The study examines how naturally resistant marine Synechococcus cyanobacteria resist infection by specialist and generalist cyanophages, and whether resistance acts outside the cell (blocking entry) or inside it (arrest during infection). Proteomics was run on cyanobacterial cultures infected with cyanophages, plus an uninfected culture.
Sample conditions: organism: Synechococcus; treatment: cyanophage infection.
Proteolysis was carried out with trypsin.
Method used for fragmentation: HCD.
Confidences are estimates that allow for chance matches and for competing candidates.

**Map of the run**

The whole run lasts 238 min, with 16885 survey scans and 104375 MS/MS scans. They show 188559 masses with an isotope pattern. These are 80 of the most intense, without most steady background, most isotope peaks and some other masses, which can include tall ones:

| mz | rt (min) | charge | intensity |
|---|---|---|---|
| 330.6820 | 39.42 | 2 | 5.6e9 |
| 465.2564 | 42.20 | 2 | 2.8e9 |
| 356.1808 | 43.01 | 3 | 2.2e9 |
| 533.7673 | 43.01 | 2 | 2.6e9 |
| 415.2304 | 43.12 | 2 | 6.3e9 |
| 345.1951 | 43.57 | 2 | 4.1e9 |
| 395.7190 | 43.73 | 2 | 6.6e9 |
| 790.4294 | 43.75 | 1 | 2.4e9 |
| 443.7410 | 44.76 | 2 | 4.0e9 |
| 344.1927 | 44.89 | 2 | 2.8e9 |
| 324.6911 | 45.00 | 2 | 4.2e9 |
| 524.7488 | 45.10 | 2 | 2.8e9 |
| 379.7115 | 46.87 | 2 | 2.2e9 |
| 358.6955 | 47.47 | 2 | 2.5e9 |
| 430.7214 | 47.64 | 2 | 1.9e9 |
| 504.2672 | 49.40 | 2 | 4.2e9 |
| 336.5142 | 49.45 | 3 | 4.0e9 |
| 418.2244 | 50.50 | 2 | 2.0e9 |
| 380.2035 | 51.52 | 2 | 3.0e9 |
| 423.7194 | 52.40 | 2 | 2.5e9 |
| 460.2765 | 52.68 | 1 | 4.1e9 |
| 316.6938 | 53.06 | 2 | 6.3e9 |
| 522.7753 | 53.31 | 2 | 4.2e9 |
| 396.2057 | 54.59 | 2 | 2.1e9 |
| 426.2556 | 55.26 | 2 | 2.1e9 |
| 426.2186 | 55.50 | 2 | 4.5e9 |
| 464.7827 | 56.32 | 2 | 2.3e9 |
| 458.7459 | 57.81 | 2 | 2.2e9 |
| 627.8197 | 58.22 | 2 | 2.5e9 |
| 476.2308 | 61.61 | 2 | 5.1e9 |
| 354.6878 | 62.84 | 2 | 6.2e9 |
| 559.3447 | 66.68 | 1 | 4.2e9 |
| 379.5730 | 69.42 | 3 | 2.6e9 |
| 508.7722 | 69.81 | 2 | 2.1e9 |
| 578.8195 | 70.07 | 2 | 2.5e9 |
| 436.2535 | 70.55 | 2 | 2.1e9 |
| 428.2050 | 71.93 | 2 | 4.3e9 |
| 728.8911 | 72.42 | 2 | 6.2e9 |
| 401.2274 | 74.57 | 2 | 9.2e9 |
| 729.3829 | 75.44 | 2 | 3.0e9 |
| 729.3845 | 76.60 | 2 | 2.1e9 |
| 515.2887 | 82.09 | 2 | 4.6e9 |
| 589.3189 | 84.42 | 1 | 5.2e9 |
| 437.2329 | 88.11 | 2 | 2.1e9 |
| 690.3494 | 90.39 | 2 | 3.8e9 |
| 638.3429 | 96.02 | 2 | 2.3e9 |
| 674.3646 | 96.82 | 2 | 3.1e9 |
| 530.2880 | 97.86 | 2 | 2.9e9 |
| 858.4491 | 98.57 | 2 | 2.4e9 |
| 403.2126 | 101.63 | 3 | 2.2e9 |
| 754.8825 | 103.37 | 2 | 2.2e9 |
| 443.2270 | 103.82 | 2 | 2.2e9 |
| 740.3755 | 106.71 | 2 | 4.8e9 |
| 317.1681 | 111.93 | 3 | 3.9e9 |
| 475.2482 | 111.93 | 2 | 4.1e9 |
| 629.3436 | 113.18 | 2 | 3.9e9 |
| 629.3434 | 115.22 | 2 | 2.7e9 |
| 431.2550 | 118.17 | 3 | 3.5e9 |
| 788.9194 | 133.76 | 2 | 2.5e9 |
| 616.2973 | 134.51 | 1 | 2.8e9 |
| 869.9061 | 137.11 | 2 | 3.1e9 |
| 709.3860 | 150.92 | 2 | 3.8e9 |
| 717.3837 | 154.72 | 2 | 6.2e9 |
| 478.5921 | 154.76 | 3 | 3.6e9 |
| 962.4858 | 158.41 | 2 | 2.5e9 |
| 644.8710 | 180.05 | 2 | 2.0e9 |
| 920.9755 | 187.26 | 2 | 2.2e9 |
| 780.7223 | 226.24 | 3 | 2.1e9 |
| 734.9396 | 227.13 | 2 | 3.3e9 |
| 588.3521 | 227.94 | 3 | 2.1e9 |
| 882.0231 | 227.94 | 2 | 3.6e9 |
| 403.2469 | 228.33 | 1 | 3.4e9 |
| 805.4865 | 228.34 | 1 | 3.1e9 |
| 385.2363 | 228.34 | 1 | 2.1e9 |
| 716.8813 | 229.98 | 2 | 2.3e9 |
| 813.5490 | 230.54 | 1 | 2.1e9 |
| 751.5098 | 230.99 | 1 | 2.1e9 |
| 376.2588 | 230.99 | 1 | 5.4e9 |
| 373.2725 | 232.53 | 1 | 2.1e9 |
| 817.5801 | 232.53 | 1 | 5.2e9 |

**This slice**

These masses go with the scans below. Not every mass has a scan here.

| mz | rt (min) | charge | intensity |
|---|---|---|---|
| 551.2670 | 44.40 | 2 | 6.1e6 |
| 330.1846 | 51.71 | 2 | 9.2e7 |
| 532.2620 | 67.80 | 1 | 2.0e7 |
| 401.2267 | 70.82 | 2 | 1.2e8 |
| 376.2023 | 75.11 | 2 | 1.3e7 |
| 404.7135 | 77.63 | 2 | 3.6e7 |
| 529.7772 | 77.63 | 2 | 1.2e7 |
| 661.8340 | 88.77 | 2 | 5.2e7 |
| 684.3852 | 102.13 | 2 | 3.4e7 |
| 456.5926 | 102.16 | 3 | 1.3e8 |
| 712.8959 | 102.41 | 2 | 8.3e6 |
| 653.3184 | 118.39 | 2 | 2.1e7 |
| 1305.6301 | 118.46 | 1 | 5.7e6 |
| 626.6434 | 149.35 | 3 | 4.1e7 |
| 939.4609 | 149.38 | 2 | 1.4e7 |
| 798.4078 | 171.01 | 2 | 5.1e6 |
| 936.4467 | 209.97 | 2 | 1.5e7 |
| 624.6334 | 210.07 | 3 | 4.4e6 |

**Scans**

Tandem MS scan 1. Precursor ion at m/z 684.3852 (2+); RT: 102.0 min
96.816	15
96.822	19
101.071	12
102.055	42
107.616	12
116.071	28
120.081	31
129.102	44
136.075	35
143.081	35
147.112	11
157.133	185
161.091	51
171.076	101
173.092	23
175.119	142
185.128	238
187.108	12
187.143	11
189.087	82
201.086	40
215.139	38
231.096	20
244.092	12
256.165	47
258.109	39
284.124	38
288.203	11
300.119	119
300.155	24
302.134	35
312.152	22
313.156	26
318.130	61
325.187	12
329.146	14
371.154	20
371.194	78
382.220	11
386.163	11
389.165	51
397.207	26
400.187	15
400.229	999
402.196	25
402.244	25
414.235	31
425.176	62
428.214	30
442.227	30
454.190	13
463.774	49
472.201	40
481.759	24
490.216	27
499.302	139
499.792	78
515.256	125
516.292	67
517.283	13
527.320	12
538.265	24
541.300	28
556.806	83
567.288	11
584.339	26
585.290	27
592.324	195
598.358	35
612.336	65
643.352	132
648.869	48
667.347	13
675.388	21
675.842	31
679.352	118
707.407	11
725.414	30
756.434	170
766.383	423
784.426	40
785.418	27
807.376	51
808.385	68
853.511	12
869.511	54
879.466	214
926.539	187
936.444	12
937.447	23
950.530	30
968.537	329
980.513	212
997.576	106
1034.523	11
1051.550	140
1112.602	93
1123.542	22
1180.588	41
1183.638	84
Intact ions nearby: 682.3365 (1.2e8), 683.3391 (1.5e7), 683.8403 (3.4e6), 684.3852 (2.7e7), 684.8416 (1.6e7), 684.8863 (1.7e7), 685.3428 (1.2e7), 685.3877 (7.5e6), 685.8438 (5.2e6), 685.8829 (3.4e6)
Annotated peaks:
101.07: Imm-Q
157.13: a_2
175.12: y_1
185.13: b_2
244.09: internal DAG
256.17: b_3
258.11: internal ADA
300.16: internal LAD
371.19: b_4
382.22: y_3-18
400.23: y_3
414.24: a_5
442.23: b_5
463.77: y_8^2+
515.26: y_4
556.81: y_10^2+
584.34: a_7
592.32: y_11^2+
612.34: b_7
643.35: y_5
648.87: y_12^2+
707.41: b_8-18
725.41: b_8
756.43: y_6
853.51: b_9
869.51: y_7
926.54: y_8
950.53: b_10-18
968.54: b_10
997.58: y_9
1112.60: y_10
1183.64: y_11
Proposed sequence: ALADAGLLKDPQR
Confidence: 99%
Looks chimeric with: STEATLSYNNLR/2 at m/z 684.84, with b_2 189.09, y_2 288.20, b_3 318.13, b_4 389.17, y_3 402.24, b_5 490.22, y_5 679.35, y_6 766.38, y_7 879.47, y_8 980.51, y_9 1051.55, y_10 1180.59

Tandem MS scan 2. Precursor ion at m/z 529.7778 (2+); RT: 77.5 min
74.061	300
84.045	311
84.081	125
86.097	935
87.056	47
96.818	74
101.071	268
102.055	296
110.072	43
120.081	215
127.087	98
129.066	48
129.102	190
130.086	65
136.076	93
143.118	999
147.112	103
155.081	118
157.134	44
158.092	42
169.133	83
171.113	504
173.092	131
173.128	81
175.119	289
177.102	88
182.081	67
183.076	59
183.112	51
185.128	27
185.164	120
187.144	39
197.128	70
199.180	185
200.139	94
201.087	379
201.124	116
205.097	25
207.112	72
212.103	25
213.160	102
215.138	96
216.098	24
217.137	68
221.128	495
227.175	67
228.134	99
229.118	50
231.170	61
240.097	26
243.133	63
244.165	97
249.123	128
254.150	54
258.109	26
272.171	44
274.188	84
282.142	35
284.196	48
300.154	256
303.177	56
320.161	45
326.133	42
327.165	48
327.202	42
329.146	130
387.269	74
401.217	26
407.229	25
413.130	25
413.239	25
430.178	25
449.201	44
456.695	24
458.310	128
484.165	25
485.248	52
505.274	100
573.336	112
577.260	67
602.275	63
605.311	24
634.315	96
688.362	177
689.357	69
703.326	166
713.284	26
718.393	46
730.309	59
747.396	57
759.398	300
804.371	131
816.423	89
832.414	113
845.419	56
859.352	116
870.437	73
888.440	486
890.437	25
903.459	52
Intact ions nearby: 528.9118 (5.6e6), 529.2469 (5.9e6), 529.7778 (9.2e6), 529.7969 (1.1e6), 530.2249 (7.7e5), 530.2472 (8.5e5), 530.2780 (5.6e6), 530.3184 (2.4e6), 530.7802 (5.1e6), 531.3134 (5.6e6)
Annotated peaks:
84.05: Imm-E-18
86.10: Imm-L/I
102.06: Imm-E
143.12: a_2
158.09: y_1-17
171.11: b_2
175.12: y_1
274.19: y_2
282.14: b_3-18
284.20: internal ALV
300.15: b_3
387.27: y_3
458.31: y_4
485.25: y_9-18^2+
573.34: y_5
688.36: y_6
759.40: y_7
870.44: y_8-18
888.44: y_8
Proposed sequence: AVEADDALVR
Confidence: 99%

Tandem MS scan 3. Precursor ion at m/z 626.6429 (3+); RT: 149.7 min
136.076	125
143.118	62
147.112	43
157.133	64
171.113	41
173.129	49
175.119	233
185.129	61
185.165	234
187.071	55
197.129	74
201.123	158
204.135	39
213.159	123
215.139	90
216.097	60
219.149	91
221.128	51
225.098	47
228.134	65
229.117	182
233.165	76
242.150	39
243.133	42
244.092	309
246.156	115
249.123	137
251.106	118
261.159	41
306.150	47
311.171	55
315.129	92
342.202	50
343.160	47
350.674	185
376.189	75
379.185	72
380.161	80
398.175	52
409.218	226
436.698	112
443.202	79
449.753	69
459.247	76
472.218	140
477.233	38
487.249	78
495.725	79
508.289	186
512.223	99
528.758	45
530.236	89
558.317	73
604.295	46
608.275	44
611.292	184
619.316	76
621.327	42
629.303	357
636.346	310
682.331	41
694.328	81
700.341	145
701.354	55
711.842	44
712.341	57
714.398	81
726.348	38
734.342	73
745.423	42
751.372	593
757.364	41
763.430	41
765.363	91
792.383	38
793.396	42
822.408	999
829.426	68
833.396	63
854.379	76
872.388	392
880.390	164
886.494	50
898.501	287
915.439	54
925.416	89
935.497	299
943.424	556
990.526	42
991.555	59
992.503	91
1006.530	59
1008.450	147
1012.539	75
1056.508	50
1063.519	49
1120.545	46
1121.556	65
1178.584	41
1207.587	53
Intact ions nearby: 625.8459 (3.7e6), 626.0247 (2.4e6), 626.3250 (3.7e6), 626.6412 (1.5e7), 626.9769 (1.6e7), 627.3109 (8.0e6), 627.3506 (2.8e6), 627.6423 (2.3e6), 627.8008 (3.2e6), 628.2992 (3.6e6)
Annotated peaks:
136.08: Imm-Y
143.12: internal VA-28
157.13: internal AL-28
171.11: internal VA
175.12: y_1
185.13: internal AL
187.07: internal DA
216.10: internal DQ-28
225.10: b_2
228.13: internal QV
244.09: internal DQ
246.16: y_2
306.15: b_6-18^2+
315.13: internal ADQ
343.16: internal DQV
350.67: b_7^2+
376.19: y_6^2+
379.19: b_8^2+
409.22: y_3
436.70: b_9^2+
443.20: b_4
459.25: y_8-18^2+
472.22: b_10^2+
508.29: y_4
512.22: b_5-18
528.76: b_11^2+
530.24: b_5
611.29: b_6-18
619.32: y_5-17
629.30: b_6
636.35: y_5
682.33: b_7-18
700.34: b_7
726.35: b_15-18^2+
734.34: y_6-17
751.37: y_6
757.36: b_8
822.41: y_7
854.38: b_9-18
872.39: b_9
925.42: b_10-18
935.50: y_8
943.42: b_10
1006.53: y_9
1056.51: b_11
1121.56: y_10
1178.58: y_11
Proposed sequence: HSFASVAGDALADQVYAR
Confidence: 99%

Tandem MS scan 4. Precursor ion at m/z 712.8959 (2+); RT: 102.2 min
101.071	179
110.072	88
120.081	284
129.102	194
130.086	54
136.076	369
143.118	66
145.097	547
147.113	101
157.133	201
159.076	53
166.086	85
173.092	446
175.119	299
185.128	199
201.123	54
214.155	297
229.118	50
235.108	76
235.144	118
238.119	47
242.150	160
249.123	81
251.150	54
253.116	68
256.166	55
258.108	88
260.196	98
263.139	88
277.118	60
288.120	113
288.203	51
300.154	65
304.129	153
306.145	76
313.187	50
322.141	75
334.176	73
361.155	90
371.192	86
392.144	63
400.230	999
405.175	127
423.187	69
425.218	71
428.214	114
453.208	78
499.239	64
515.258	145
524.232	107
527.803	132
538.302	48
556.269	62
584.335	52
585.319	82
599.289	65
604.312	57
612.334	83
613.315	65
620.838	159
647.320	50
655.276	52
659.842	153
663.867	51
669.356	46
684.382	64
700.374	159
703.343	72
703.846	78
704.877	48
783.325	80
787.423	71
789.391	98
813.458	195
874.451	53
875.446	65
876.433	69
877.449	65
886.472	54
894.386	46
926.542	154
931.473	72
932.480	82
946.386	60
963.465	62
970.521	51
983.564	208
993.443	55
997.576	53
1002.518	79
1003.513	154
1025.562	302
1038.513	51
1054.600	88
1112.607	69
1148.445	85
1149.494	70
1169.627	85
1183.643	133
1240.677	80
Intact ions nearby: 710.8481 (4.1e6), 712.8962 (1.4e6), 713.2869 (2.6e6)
Annotated peaks: nothing assigned
Proposed sequence: none found

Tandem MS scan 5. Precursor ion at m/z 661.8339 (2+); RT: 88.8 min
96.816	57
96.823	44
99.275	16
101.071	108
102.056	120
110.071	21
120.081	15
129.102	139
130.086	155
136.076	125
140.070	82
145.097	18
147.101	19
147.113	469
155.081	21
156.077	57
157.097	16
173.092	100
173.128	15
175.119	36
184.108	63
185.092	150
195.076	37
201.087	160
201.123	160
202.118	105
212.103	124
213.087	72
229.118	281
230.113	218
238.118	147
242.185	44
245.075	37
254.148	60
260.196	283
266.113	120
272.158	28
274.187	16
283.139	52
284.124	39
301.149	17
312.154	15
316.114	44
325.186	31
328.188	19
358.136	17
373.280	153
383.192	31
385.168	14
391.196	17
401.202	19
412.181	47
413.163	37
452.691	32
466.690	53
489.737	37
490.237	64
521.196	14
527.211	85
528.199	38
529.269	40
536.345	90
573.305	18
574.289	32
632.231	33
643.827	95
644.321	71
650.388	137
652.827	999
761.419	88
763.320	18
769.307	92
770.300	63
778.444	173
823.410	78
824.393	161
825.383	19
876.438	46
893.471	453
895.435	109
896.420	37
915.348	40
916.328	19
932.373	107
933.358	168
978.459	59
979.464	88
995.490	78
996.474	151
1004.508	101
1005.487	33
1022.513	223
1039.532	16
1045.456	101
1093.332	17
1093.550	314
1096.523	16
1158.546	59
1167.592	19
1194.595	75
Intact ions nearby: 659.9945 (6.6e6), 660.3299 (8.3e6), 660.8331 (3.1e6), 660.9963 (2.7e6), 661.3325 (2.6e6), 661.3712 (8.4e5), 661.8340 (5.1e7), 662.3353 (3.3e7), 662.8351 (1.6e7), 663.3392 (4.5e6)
Annotated peaks:
101.07: a_1
102.06: Imm-E
129.10: y_1-18
130.09: y_1-17
136.08: Imm-Y
145.10: internal TA-28
147.11: y_1
155.08: internal TA-18
173.09: internal TA
201.09: internal AE
202.12: a_2
212.10: b_2-18
213.09: b_2-17
230.11: b_2
242.19: y_2-18
245.08: internal ED
260.20: y_2
283.14: b_3-18
284.12: b_3-17
301.15: b_3
316.11: internal AED
358.14: internal DQN
373.28: y_3
391.20: internal NYL
412.18: b_4-18
413.16: b_4-17
521.20: internal DQNY
527.21: b_5-18
536.35: y_4
650.39: y_5
652.83: p-18^2+
761.42: y_6-17
769.31: b_7-18
770.30: b_7-17
778.44: y_6
876.44: y_7-17
893.47: y_7
932.37: b_8-18
933.36: b_8-17
1004.51: y_8-18
1005.49: y_8-17
1022.51: y_8
1045.46: b_9-18
1093.55: y_9
1158.55: b_10-18
1194.60: y_10
Proposed sequence: QTAEDQNYLIK
Confidence: 99%

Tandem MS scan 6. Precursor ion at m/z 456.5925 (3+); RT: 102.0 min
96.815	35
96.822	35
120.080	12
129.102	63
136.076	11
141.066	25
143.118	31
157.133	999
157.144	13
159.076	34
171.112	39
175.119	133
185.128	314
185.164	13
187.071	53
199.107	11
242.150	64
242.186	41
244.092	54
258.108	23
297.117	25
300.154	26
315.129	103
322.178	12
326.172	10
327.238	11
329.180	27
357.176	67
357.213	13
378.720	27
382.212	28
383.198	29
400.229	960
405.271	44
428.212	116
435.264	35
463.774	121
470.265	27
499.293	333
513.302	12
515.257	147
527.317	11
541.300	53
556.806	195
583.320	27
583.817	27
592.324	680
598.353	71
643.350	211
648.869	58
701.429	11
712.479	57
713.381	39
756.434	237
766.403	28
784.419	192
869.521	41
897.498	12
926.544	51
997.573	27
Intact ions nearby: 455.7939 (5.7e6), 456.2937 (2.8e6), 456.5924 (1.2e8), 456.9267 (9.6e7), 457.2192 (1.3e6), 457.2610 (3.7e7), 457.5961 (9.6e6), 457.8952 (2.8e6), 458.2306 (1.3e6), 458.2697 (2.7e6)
The same neutral mass as scan 1, in a different charge state and at about the same time. The peaks in common include scan 1's y_6, y_7, y_8, y_8^2+, y_9, y_10^2+, y_11^2+ and y_12^2+.
Annotated peaks:
143.12: internal GL-28
157.13: a_2
159.08: internal AD-28
171.11: internal GL
175.12: y_1
185.13: b_2
187.07: internal AD
242.15: internal AGL
242.19: internal LK
244.09: internal DAG
258.11: internal ADA
300.15: internal LAD
315.13: internal ADAG
322.18: y_5^2+
357.18: internal DAGL
357.21: internal LKD
378.72: y_6^2+
400.23: y_3
435.26: y_7^2+
463.77: y_8^2+
499.29: y_9^2+
515.26: y_4
556.81: y_10^2+
583.32: y_11-18^2+
583.82: y_11-17^2+
592.32: y_11^2+
643.35: y_5
648.87: y_12^2+
756.43: y_6
869.52: y_7
926.54: y_8
997.57: y_9
Proposed sequence: ALADAGLLKDPQR
Confidence: 99%

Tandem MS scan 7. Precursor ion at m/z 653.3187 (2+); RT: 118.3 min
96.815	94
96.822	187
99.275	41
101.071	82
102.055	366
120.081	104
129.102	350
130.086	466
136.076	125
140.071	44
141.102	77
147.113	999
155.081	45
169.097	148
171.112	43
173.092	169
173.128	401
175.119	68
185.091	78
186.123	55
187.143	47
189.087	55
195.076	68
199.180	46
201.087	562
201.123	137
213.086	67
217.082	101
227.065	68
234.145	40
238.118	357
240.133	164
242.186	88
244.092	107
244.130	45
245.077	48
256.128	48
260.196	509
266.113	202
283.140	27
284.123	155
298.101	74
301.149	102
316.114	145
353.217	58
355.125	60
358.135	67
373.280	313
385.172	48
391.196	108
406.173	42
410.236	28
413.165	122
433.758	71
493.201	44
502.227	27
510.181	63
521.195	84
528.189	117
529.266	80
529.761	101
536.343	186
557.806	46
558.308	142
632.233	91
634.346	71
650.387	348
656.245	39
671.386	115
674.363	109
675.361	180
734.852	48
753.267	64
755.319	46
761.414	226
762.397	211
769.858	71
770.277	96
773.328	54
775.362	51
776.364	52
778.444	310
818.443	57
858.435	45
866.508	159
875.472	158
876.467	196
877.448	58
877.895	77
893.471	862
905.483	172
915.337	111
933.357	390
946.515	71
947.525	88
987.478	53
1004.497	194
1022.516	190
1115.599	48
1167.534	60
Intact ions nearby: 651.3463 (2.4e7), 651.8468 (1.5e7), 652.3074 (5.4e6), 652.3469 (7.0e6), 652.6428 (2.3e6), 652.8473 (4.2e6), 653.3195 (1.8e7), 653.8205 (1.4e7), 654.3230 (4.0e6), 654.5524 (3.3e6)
Against scan 5, this peptide measures about 17.03 Da lighter. Shared peaks include scan 5's y_1, y_2, y_3, y_4, y_5, y_6, y_7 and y_8. Moved by the same mass: scan 5's b_2 to 213.09, b_3 to 284.12.
Annotated peaks:
101.07: Imm-Q
102.06: Imm-E
129.10: y_1-18
130.09: y_1-17
136.08: Imm-Y
147.11: y_1
155.08: internal TA-18
173.09: internal TA
185.09: a_2
195.08: b_2-18
201.09: internal AE
213.09: b_2
217.08: internal ED-28
227.07: internal ED-18
242.19: y_2-18
244.09: internal DQ
245.08: internal ED
256.13: a_3
260.20: y_2
266.11: b_3-18
284.12: b_3
298.10: internal AED-18
316.11: internal AED
358.14: internal DQN
373.28: y_3
385.17: a_4
391.20: internal NYL
406.17: internal QNY
413.17: b_4
510.18: b_5-18
521.20: internal DQNY
528.19: b_5
536.34: y_4
650.39: y_5
656.25: b_6
753.27: b_7-17
761.41: y_6-17
778.44: y_6
893.47: y_7
933.36: b_8
1004.50: y_8-18
1022.52: y_8
Proposed sequence: (-17.03)-QTAEDQNYLIK
Confidence: 99%

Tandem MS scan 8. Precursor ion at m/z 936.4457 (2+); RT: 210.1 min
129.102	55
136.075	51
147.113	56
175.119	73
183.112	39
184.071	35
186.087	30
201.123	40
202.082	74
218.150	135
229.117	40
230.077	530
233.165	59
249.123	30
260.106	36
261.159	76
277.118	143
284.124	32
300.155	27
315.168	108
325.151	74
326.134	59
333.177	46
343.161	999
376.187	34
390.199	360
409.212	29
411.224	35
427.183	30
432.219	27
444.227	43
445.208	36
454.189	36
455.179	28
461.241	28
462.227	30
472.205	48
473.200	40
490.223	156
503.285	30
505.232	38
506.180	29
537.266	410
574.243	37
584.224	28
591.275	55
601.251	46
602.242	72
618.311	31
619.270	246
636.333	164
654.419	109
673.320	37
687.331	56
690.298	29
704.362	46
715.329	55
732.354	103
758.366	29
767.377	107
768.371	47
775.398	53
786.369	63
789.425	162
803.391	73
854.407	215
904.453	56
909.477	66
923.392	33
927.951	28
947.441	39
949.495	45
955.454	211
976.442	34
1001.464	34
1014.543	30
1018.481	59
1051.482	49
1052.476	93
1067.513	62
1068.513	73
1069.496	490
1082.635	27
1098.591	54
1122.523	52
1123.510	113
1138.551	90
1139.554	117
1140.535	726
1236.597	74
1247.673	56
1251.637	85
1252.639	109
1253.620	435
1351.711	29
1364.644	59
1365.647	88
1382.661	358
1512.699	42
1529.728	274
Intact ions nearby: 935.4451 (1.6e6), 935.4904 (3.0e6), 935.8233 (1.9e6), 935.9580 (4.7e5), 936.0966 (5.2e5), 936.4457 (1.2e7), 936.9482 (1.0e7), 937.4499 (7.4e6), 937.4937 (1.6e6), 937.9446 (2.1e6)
Annotated peaks:
129.10: y_1-18
147.11: y_1
186.09: internal AN
201.12: y_2-17
202.08: a_2
218.15: y_2
229.12: internal DL
230.08: b_2
233.17: internal LF-28
249.12: internal FE-28
261.16: internal LF
277.12: internal FE
315.17: a_3
325.15: b_3-18
326.13: b_3-17
333.18: y_3
343.16: b_3
376.19: internal DLF
390.20: y_4
461.24: internal FELA
473.20: b_4-17
503.29: internal LFEL
505.23: internal DLFE
537.27: y_5
591.28: a_5
602.24: b_5-17
618.31: y_12-18^2+
619.27: b_5
636.33: y_6
704.36: a_6
715.33: b_6-17
732.35: b_6
767.38: y_7
775.40: a_7
786.37: b_7-17
803.39: b_7
854.41: y_8
955.45: y_9
1001.46: b_9-17
1018.48: b_9
1051.48: y_10-18
1052.48: y_10-17
1069.50: y_10
1122.52: y_11-18
1123.51: y_11-17
1140.54: y_11
1236.60: y_12-17
1253.62: y_12
1364.64: y_13-18
1365.65: y_13-18 isotope
1382.66: y_13
1512.70: y_14-17
1529.73: y_14
Proposed sequence: NDLFELANTSMVFGDAK
Confidence: 99%

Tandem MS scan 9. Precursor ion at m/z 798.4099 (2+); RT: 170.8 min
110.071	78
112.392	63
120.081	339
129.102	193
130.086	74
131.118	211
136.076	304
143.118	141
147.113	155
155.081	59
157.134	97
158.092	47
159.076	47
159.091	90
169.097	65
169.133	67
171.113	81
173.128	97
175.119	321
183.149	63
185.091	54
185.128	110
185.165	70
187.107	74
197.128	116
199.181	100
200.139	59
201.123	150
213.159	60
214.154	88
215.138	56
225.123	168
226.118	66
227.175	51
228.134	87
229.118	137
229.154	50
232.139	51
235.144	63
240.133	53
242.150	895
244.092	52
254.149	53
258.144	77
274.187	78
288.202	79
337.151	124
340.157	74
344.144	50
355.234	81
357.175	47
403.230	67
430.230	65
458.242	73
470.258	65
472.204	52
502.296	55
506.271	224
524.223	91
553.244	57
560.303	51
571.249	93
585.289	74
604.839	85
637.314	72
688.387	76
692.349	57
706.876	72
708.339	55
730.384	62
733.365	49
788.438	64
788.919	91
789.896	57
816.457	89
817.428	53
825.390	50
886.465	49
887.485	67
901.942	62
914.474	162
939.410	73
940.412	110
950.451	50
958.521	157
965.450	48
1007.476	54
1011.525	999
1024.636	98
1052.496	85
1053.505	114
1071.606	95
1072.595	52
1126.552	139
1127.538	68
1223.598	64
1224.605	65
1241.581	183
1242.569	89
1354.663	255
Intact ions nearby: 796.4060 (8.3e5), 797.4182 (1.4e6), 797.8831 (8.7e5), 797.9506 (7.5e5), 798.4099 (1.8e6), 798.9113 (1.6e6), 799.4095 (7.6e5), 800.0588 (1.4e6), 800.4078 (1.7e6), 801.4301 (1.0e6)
Annotated peaks:
158.09: y_1-17
159.09: Imm-W
175.12: y_1
214.15: a_2
225.12: b_2-17
242.15: b_2
274.19: y_2
344.14: internal IDD
355.23: b_3
357.18: internal QID
403.23: y_3
470.26: b_4
472.20: internal QIDD
502.30: y_4
506.27: y_8^2+
585.29: b_5
789.90: p-17^2+
817.43: y_6
914.47: y_7
1011.53: y_8
1126.55: y_9
1241.58: y_10
1354.66: y_11
Proposed sequence: LQIDDPPEWVEVR
Confidence: 99%

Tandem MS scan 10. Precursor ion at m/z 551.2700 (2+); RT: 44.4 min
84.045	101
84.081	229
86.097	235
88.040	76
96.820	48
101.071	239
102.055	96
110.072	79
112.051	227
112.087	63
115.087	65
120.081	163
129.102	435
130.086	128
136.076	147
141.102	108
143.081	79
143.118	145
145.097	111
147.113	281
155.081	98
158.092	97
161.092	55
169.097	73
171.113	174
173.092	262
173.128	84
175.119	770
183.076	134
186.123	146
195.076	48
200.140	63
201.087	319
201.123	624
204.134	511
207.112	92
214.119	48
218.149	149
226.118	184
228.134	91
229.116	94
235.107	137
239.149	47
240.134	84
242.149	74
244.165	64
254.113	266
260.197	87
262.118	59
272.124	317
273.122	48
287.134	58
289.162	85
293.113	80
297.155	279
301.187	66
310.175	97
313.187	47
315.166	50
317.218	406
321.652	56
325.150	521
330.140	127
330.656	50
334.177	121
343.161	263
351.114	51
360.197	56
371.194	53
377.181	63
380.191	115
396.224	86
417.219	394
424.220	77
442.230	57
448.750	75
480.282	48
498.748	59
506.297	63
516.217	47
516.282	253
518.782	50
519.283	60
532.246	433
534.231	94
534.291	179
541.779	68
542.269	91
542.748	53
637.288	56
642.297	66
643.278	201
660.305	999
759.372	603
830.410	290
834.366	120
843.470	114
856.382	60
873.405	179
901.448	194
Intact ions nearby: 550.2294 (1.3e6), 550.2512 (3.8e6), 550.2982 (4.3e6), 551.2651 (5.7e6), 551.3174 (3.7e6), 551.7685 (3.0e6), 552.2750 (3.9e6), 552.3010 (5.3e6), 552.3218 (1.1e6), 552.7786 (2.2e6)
Annotated peaks:
84.05: Imm-E-18
88.04: Imm-D
101.07: Imm-Q
102.06: a_1
112.09: Imm-R-17
115.09: internal AA-28
143.08: internal AA
143.12: internal AV-28
158.09: y_1-17
171.11: internal AV
173.09: a_2
175.12: y_1
183.08: b_2-18
200.14: internal VQ-28
201.09: b_2
214.12: internal AAA
228.13: internal VQ
242.15: internal AAV
254.11: b_3-18
272.12: b_3
289.16: y_2
313.19: internal AAAV
315.17: a_4
321.65: y_6-18^2+
325.15: b_4-18
330.66: y_6^2+
343.16: b_4
360.20: y_3
380.19: y_7^2+
417.22: y_4
424.22: b_5-18
442.23: b_5
532.25: y_5
642.30: y_6-18
643.28: y_6-17
660.31: y_6
759.37: y_7
830.41: y_8
901.45: y_9
Proposed sequence: EAAAVQDGANR
Confidence: 99%

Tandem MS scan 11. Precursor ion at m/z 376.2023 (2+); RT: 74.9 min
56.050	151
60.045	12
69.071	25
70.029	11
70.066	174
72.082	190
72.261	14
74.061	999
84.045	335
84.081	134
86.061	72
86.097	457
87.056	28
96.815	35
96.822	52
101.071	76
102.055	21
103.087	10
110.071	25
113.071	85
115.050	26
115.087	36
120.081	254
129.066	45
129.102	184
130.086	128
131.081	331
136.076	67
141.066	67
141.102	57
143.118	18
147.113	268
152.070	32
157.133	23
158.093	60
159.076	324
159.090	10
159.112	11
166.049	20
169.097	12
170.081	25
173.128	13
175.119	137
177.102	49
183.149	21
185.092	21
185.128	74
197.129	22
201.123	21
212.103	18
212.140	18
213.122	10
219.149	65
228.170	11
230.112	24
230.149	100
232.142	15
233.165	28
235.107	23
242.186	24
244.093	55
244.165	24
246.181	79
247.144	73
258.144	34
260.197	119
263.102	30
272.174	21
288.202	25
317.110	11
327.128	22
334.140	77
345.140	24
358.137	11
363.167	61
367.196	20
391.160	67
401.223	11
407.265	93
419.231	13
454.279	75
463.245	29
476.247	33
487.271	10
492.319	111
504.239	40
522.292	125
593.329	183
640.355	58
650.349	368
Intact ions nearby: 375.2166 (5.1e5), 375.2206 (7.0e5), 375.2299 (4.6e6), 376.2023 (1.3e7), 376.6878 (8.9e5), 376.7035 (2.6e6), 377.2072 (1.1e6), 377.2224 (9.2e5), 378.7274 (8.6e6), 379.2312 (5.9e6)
Annotated peaks:
74.06: a_1
84.08: Imm-K-17
86.10: Imm-L/I
101.07: internal GA-28
120.08: Imm-F
129.07: internal GA
129.10: y_1-18
130.09: y_1-17
131.08: a_2
141.07: b_2-18
147.11: y_1
159.08: b_2
212.10: b_3-18
230.11: b_3
235.11: internal DF-28
242.19: y_2-18
244.09: internal GAD
260.20: y_2
263.10: internal DF
327.13: b_4-18
334.14: internal ADF
345.14: b_4
367.20: p-18^2+
391.16: internal GADF
407.27: y_3
522.29: y_4
593.33: y_5
650.35: y_6
Proposed sequence: TGADFLK
Confidence: 99%

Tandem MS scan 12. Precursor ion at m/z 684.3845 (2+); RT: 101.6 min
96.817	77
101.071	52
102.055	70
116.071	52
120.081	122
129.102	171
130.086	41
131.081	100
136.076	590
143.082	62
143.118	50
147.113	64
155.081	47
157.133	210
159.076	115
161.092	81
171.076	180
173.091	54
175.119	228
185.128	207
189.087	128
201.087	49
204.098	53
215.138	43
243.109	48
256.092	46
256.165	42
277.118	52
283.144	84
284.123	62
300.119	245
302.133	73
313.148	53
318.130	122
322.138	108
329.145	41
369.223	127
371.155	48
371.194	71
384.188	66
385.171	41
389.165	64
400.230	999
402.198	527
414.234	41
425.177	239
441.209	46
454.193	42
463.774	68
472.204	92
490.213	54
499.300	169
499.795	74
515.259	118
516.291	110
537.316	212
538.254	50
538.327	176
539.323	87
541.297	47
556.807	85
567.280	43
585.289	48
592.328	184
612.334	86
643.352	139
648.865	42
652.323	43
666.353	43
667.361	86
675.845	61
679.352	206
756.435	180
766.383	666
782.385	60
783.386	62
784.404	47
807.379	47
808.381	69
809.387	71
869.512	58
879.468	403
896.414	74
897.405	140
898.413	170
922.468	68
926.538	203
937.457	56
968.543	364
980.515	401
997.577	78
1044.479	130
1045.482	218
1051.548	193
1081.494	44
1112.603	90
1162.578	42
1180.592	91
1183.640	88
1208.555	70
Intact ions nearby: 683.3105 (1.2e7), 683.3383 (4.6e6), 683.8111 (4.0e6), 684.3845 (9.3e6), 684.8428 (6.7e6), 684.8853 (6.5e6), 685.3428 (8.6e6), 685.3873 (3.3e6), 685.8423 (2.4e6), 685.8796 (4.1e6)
The same neutral mass as scan 6, in a different charge state and at about the same time. Shared peaks include scan 6's y_6, y_7, y_8, y_8^2+, y_9, y_10^2+, y_11^2+ and y_12^2+.
Annotated peaks:
101.07: Imm-Q
157.13: a_2
175.12: y_1
185.13: b_2
256.17: b_3
371.19: b_4
400.23: y_3
463.77: y_8^2+
515.26: y_4
556.81: y_10^2+
592.33: y_11^2+
612.33: b_7
643.35: y_5
648.87: y_12^2+
756.44: y_6
869.51: y_7
926.54: y_8
968.54: b_10
997.58: y_9
1112.60: y_10
1183.64: y_11
Proposed sequence: ALADAGLLKDPQR
Confidence: 99%
Looks chimeric with: STEATLSYNNLR/2 at m/z 684.84, with b_2 189.09, b_3 318.13, b_4 389.17, b_5 490.21, y_4 516.29, y_5 679.35, y_6 766.38, y_7 879.47, y_8 980.52, y_9 1051.55, y_10 1180.59

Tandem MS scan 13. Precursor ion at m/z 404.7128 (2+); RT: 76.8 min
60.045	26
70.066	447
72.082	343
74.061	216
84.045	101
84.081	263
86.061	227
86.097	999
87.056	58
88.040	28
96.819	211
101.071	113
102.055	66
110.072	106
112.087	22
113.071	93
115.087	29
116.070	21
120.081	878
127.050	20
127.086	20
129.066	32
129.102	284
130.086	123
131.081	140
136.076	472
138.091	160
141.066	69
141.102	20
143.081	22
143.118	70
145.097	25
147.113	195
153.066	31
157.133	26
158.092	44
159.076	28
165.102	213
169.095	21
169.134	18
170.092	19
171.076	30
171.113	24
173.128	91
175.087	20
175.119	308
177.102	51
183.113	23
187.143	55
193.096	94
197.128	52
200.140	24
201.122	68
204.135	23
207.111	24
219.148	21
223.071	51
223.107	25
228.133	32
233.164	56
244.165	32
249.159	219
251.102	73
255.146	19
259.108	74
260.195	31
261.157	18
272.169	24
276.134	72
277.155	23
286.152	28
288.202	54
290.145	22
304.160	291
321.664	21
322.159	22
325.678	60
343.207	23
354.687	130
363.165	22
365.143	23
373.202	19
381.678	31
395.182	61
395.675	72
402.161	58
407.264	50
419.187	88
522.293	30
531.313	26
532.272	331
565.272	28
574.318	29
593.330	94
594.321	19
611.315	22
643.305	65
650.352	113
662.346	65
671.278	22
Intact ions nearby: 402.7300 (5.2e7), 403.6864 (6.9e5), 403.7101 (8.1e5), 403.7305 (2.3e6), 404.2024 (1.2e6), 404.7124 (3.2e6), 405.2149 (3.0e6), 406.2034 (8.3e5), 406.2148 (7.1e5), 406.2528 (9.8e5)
Relative to scan 11, this peptide measures about 57.02 Da heavier. The peaks in common include scan 11's y_1, y_2, y_3, y_4, y_5 and y_6. Shifted by that mass: that scan's b_4 to 402.16.
Annotated peaks:
74.06: Imm-T
84.08: Imm-K-17
86.10: Imm-L/I
88.04: Imm-D
120.08: Imm-F
129.10: y_1-18
130.09: y_1-17
131.08: a_1
147.11: y_1
159.08: b_1
260.20: y_2
325.68: y_6^2+
402.16: b_4
407.26: y_3
522.29: y_4
593.33: y_5
650.35: y_6
Proposed sequence: (+57.02)-TGADFLK
Confidence: 75%

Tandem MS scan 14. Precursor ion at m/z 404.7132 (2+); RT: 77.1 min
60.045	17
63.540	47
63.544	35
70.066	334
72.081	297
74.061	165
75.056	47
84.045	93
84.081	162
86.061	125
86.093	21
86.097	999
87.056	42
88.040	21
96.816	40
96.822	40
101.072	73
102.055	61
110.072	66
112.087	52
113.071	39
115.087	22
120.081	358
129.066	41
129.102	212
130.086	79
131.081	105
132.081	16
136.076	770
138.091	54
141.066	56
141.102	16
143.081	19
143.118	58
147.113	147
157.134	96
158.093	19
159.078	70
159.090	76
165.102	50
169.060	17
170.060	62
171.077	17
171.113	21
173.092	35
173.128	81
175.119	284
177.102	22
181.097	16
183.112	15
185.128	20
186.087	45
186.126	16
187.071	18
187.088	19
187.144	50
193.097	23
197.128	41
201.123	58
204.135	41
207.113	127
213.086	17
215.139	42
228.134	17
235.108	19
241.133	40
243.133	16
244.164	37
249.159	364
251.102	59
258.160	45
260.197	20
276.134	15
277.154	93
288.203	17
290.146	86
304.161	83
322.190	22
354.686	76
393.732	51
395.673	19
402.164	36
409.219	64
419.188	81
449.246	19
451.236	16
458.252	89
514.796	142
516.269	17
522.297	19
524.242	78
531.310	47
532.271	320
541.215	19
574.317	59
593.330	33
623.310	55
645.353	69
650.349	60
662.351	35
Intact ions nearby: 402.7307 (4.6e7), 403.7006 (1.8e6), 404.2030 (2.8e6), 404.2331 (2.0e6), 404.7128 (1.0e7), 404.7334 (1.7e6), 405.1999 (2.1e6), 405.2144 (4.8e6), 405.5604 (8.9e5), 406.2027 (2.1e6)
Relative to scan 11, the neutral mass is about 57.02 Da heavier. The peaks in common include scan 11's y_1, y_2, y_4, y_5 and y_6. Shifted by that mass: scan 11's b_4 to 402.16.
Annotated peaks:
74.06: Imm-T
84.08: Imm-K-17
86.10: Imm-L/I
88.04: Imm-D
120.08: Imm-F
129.10: y_1-18
130.09: y_1-17
131.08: a_1
147.11: y_1
159.08: b_1
260.20: y_2
402.16: b_4
522.30: y_4
593.33: y_5
650.35: y_6
Proposed sequence: (+57.02)-TGADFLK
Confidence: 70%

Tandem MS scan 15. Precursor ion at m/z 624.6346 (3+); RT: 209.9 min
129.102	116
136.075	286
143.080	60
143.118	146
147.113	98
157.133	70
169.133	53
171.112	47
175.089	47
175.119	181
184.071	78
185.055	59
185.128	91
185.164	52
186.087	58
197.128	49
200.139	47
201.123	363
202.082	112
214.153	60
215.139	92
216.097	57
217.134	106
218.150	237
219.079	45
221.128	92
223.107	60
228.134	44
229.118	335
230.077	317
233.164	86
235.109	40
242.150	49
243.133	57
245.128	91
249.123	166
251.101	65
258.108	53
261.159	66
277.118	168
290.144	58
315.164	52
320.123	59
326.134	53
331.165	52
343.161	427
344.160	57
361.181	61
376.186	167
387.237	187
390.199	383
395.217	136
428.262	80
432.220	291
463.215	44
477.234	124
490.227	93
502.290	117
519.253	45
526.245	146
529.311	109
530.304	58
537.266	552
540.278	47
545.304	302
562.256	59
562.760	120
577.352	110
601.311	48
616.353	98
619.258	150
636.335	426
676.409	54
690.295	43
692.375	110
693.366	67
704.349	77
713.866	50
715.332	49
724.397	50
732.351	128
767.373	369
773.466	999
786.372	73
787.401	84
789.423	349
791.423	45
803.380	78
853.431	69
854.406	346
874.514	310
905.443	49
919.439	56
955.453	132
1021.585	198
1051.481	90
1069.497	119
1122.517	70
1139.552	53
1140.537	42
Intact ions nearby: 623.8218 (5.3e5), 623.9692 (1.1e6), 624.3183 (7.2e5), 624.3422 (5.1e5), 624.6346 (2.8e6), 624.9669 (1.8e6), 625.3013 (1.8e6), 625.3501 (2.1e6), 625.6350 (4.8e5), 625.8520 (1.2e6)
The same neutral mass as scan 8, in a different charge state and at about the same time. Recurring here: that scan's y_4, y_5, y_6, y_7, y_8, y_9, y_10 and y_11.
Annotated peaks:
129.10: y_1-18
147.11: y_1
200.14: y_2-18
201.12: y_2-17
202.08: a_2
218.15: y_2
230.08: b_2
315.16: a_3
320.12: internal FGD
326.13: b_3-17
343.16: b_3
390.20: y_4
490.23: b_4
519.25: y_5-18
526.25: y_10-18^2+
537.27: y_5
562.26: y_11-17^2+
636.34: y_6
715.33: b_6-17
732.35: b_6
767.37: y_7
786.37: b_7-17
854.41: y_8
955.45: y_9
1051.48: y_10-18
1069.50: y_10
1122.52: y_11-18
1140.54: y_11
Proposed sequence: NDLFELANTSMVFGDAK
Confidence: 99%
Looks chimeric with: DLFTPVFAIAR/2 at m/z 625.35, with y_1 175.12, b_2 229.12, b_3 376.19, b_4 477.23, y_6 676.41, y_7 773.47, y_8 874.51, y_9 1021.59

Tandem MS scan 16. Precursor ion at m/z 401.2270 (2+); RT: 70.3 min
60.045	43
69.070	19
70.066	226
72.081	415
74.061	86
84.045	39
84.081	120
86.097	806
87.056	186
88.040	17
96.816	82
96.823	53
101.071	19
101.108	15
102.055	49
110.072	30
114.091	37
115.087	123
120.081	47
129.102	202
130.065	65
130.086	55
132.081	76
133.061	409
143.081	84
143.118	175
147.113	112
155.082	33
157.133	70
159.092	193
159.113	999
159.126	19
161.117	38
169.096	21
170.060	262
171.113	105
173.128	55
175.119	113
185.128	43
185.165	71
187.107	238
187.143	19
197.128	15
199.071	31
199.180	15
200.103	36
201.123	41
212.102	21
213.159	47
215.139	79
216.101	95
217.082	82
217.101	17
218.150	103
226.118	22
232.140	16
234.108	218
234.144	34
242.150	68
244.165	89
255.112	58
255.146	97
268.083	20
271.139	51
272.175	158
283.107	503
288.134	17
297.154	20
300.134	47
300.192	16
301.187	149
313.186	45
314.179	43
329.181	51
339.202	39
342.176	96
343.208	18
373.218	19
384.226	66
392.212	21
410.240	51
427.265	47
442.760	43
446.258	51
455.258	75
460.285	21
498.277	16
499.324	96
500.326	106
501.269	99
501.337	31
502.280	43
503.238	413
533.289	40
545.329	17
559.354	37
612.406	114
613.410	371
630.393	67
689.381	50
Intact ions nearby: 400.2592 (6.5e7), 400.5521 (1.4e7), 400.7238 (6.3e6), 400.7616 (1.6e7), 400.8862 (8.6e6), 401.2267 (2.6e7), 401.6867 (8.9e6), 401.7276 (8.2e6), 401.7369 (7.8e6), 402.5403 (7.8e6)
Annotated peaks:
74.06: Imm-T
86.10: Imm-L/I
87.06: Imm-N
115.09: a_2
133.06: y_1
143.08: b_2
200.10: internal AAG
216.10: y_2-18
217.08: y_2-17
234.11: y_2
242.15: internal GAL
271.14: b_4
313.19: internal AGAL
314.18: a_5
329.18: y_3-18
342.18: b_5
427.27: a_6
455.26: b_6
Proposed sequence: AAAGALITN
Confidence: 80%

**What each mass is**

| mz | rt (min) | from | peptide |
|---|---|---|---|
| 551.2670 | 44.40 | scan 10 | EAAAVQDGANR |
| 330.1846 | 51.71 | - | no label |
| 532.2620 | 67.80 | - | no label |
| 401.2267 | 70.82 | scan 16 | AAAGALITN (uncertain) |
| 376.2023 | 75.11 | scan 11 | TGADFLK |
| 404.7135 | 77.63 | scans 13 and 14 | (+57.02)-TGADFLK (uncertain) |
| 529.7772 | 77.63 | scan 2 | AVEADDALVR |
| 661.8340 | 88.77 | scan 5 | QTAEDQNYLIK |
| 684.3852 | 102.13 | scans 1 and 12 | ALADAGLLKDPQR |
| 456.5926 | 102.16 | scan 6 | ALADAGLLKDPQR |
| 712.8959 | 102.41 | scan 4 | no label |
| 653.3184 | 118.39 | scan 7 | (-17.03)-QTAEDQNYLIK |
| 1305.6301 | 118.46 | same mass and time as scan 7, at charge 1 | (-17.03)-QTAEDQNYLIK |
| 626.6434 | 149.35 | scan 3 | HSFASVAGDALADQVYAR |
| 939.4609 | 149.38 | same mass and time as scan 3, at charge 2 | HSFASVAGDALADQVYAR |
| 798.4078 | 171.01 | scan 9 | LQIDDPPEWVEVR |
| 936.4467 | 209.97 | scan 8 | NDLFELANTSMVFGDAK |
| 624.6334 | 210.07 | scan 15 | NDLFELANTSMVFGDAK |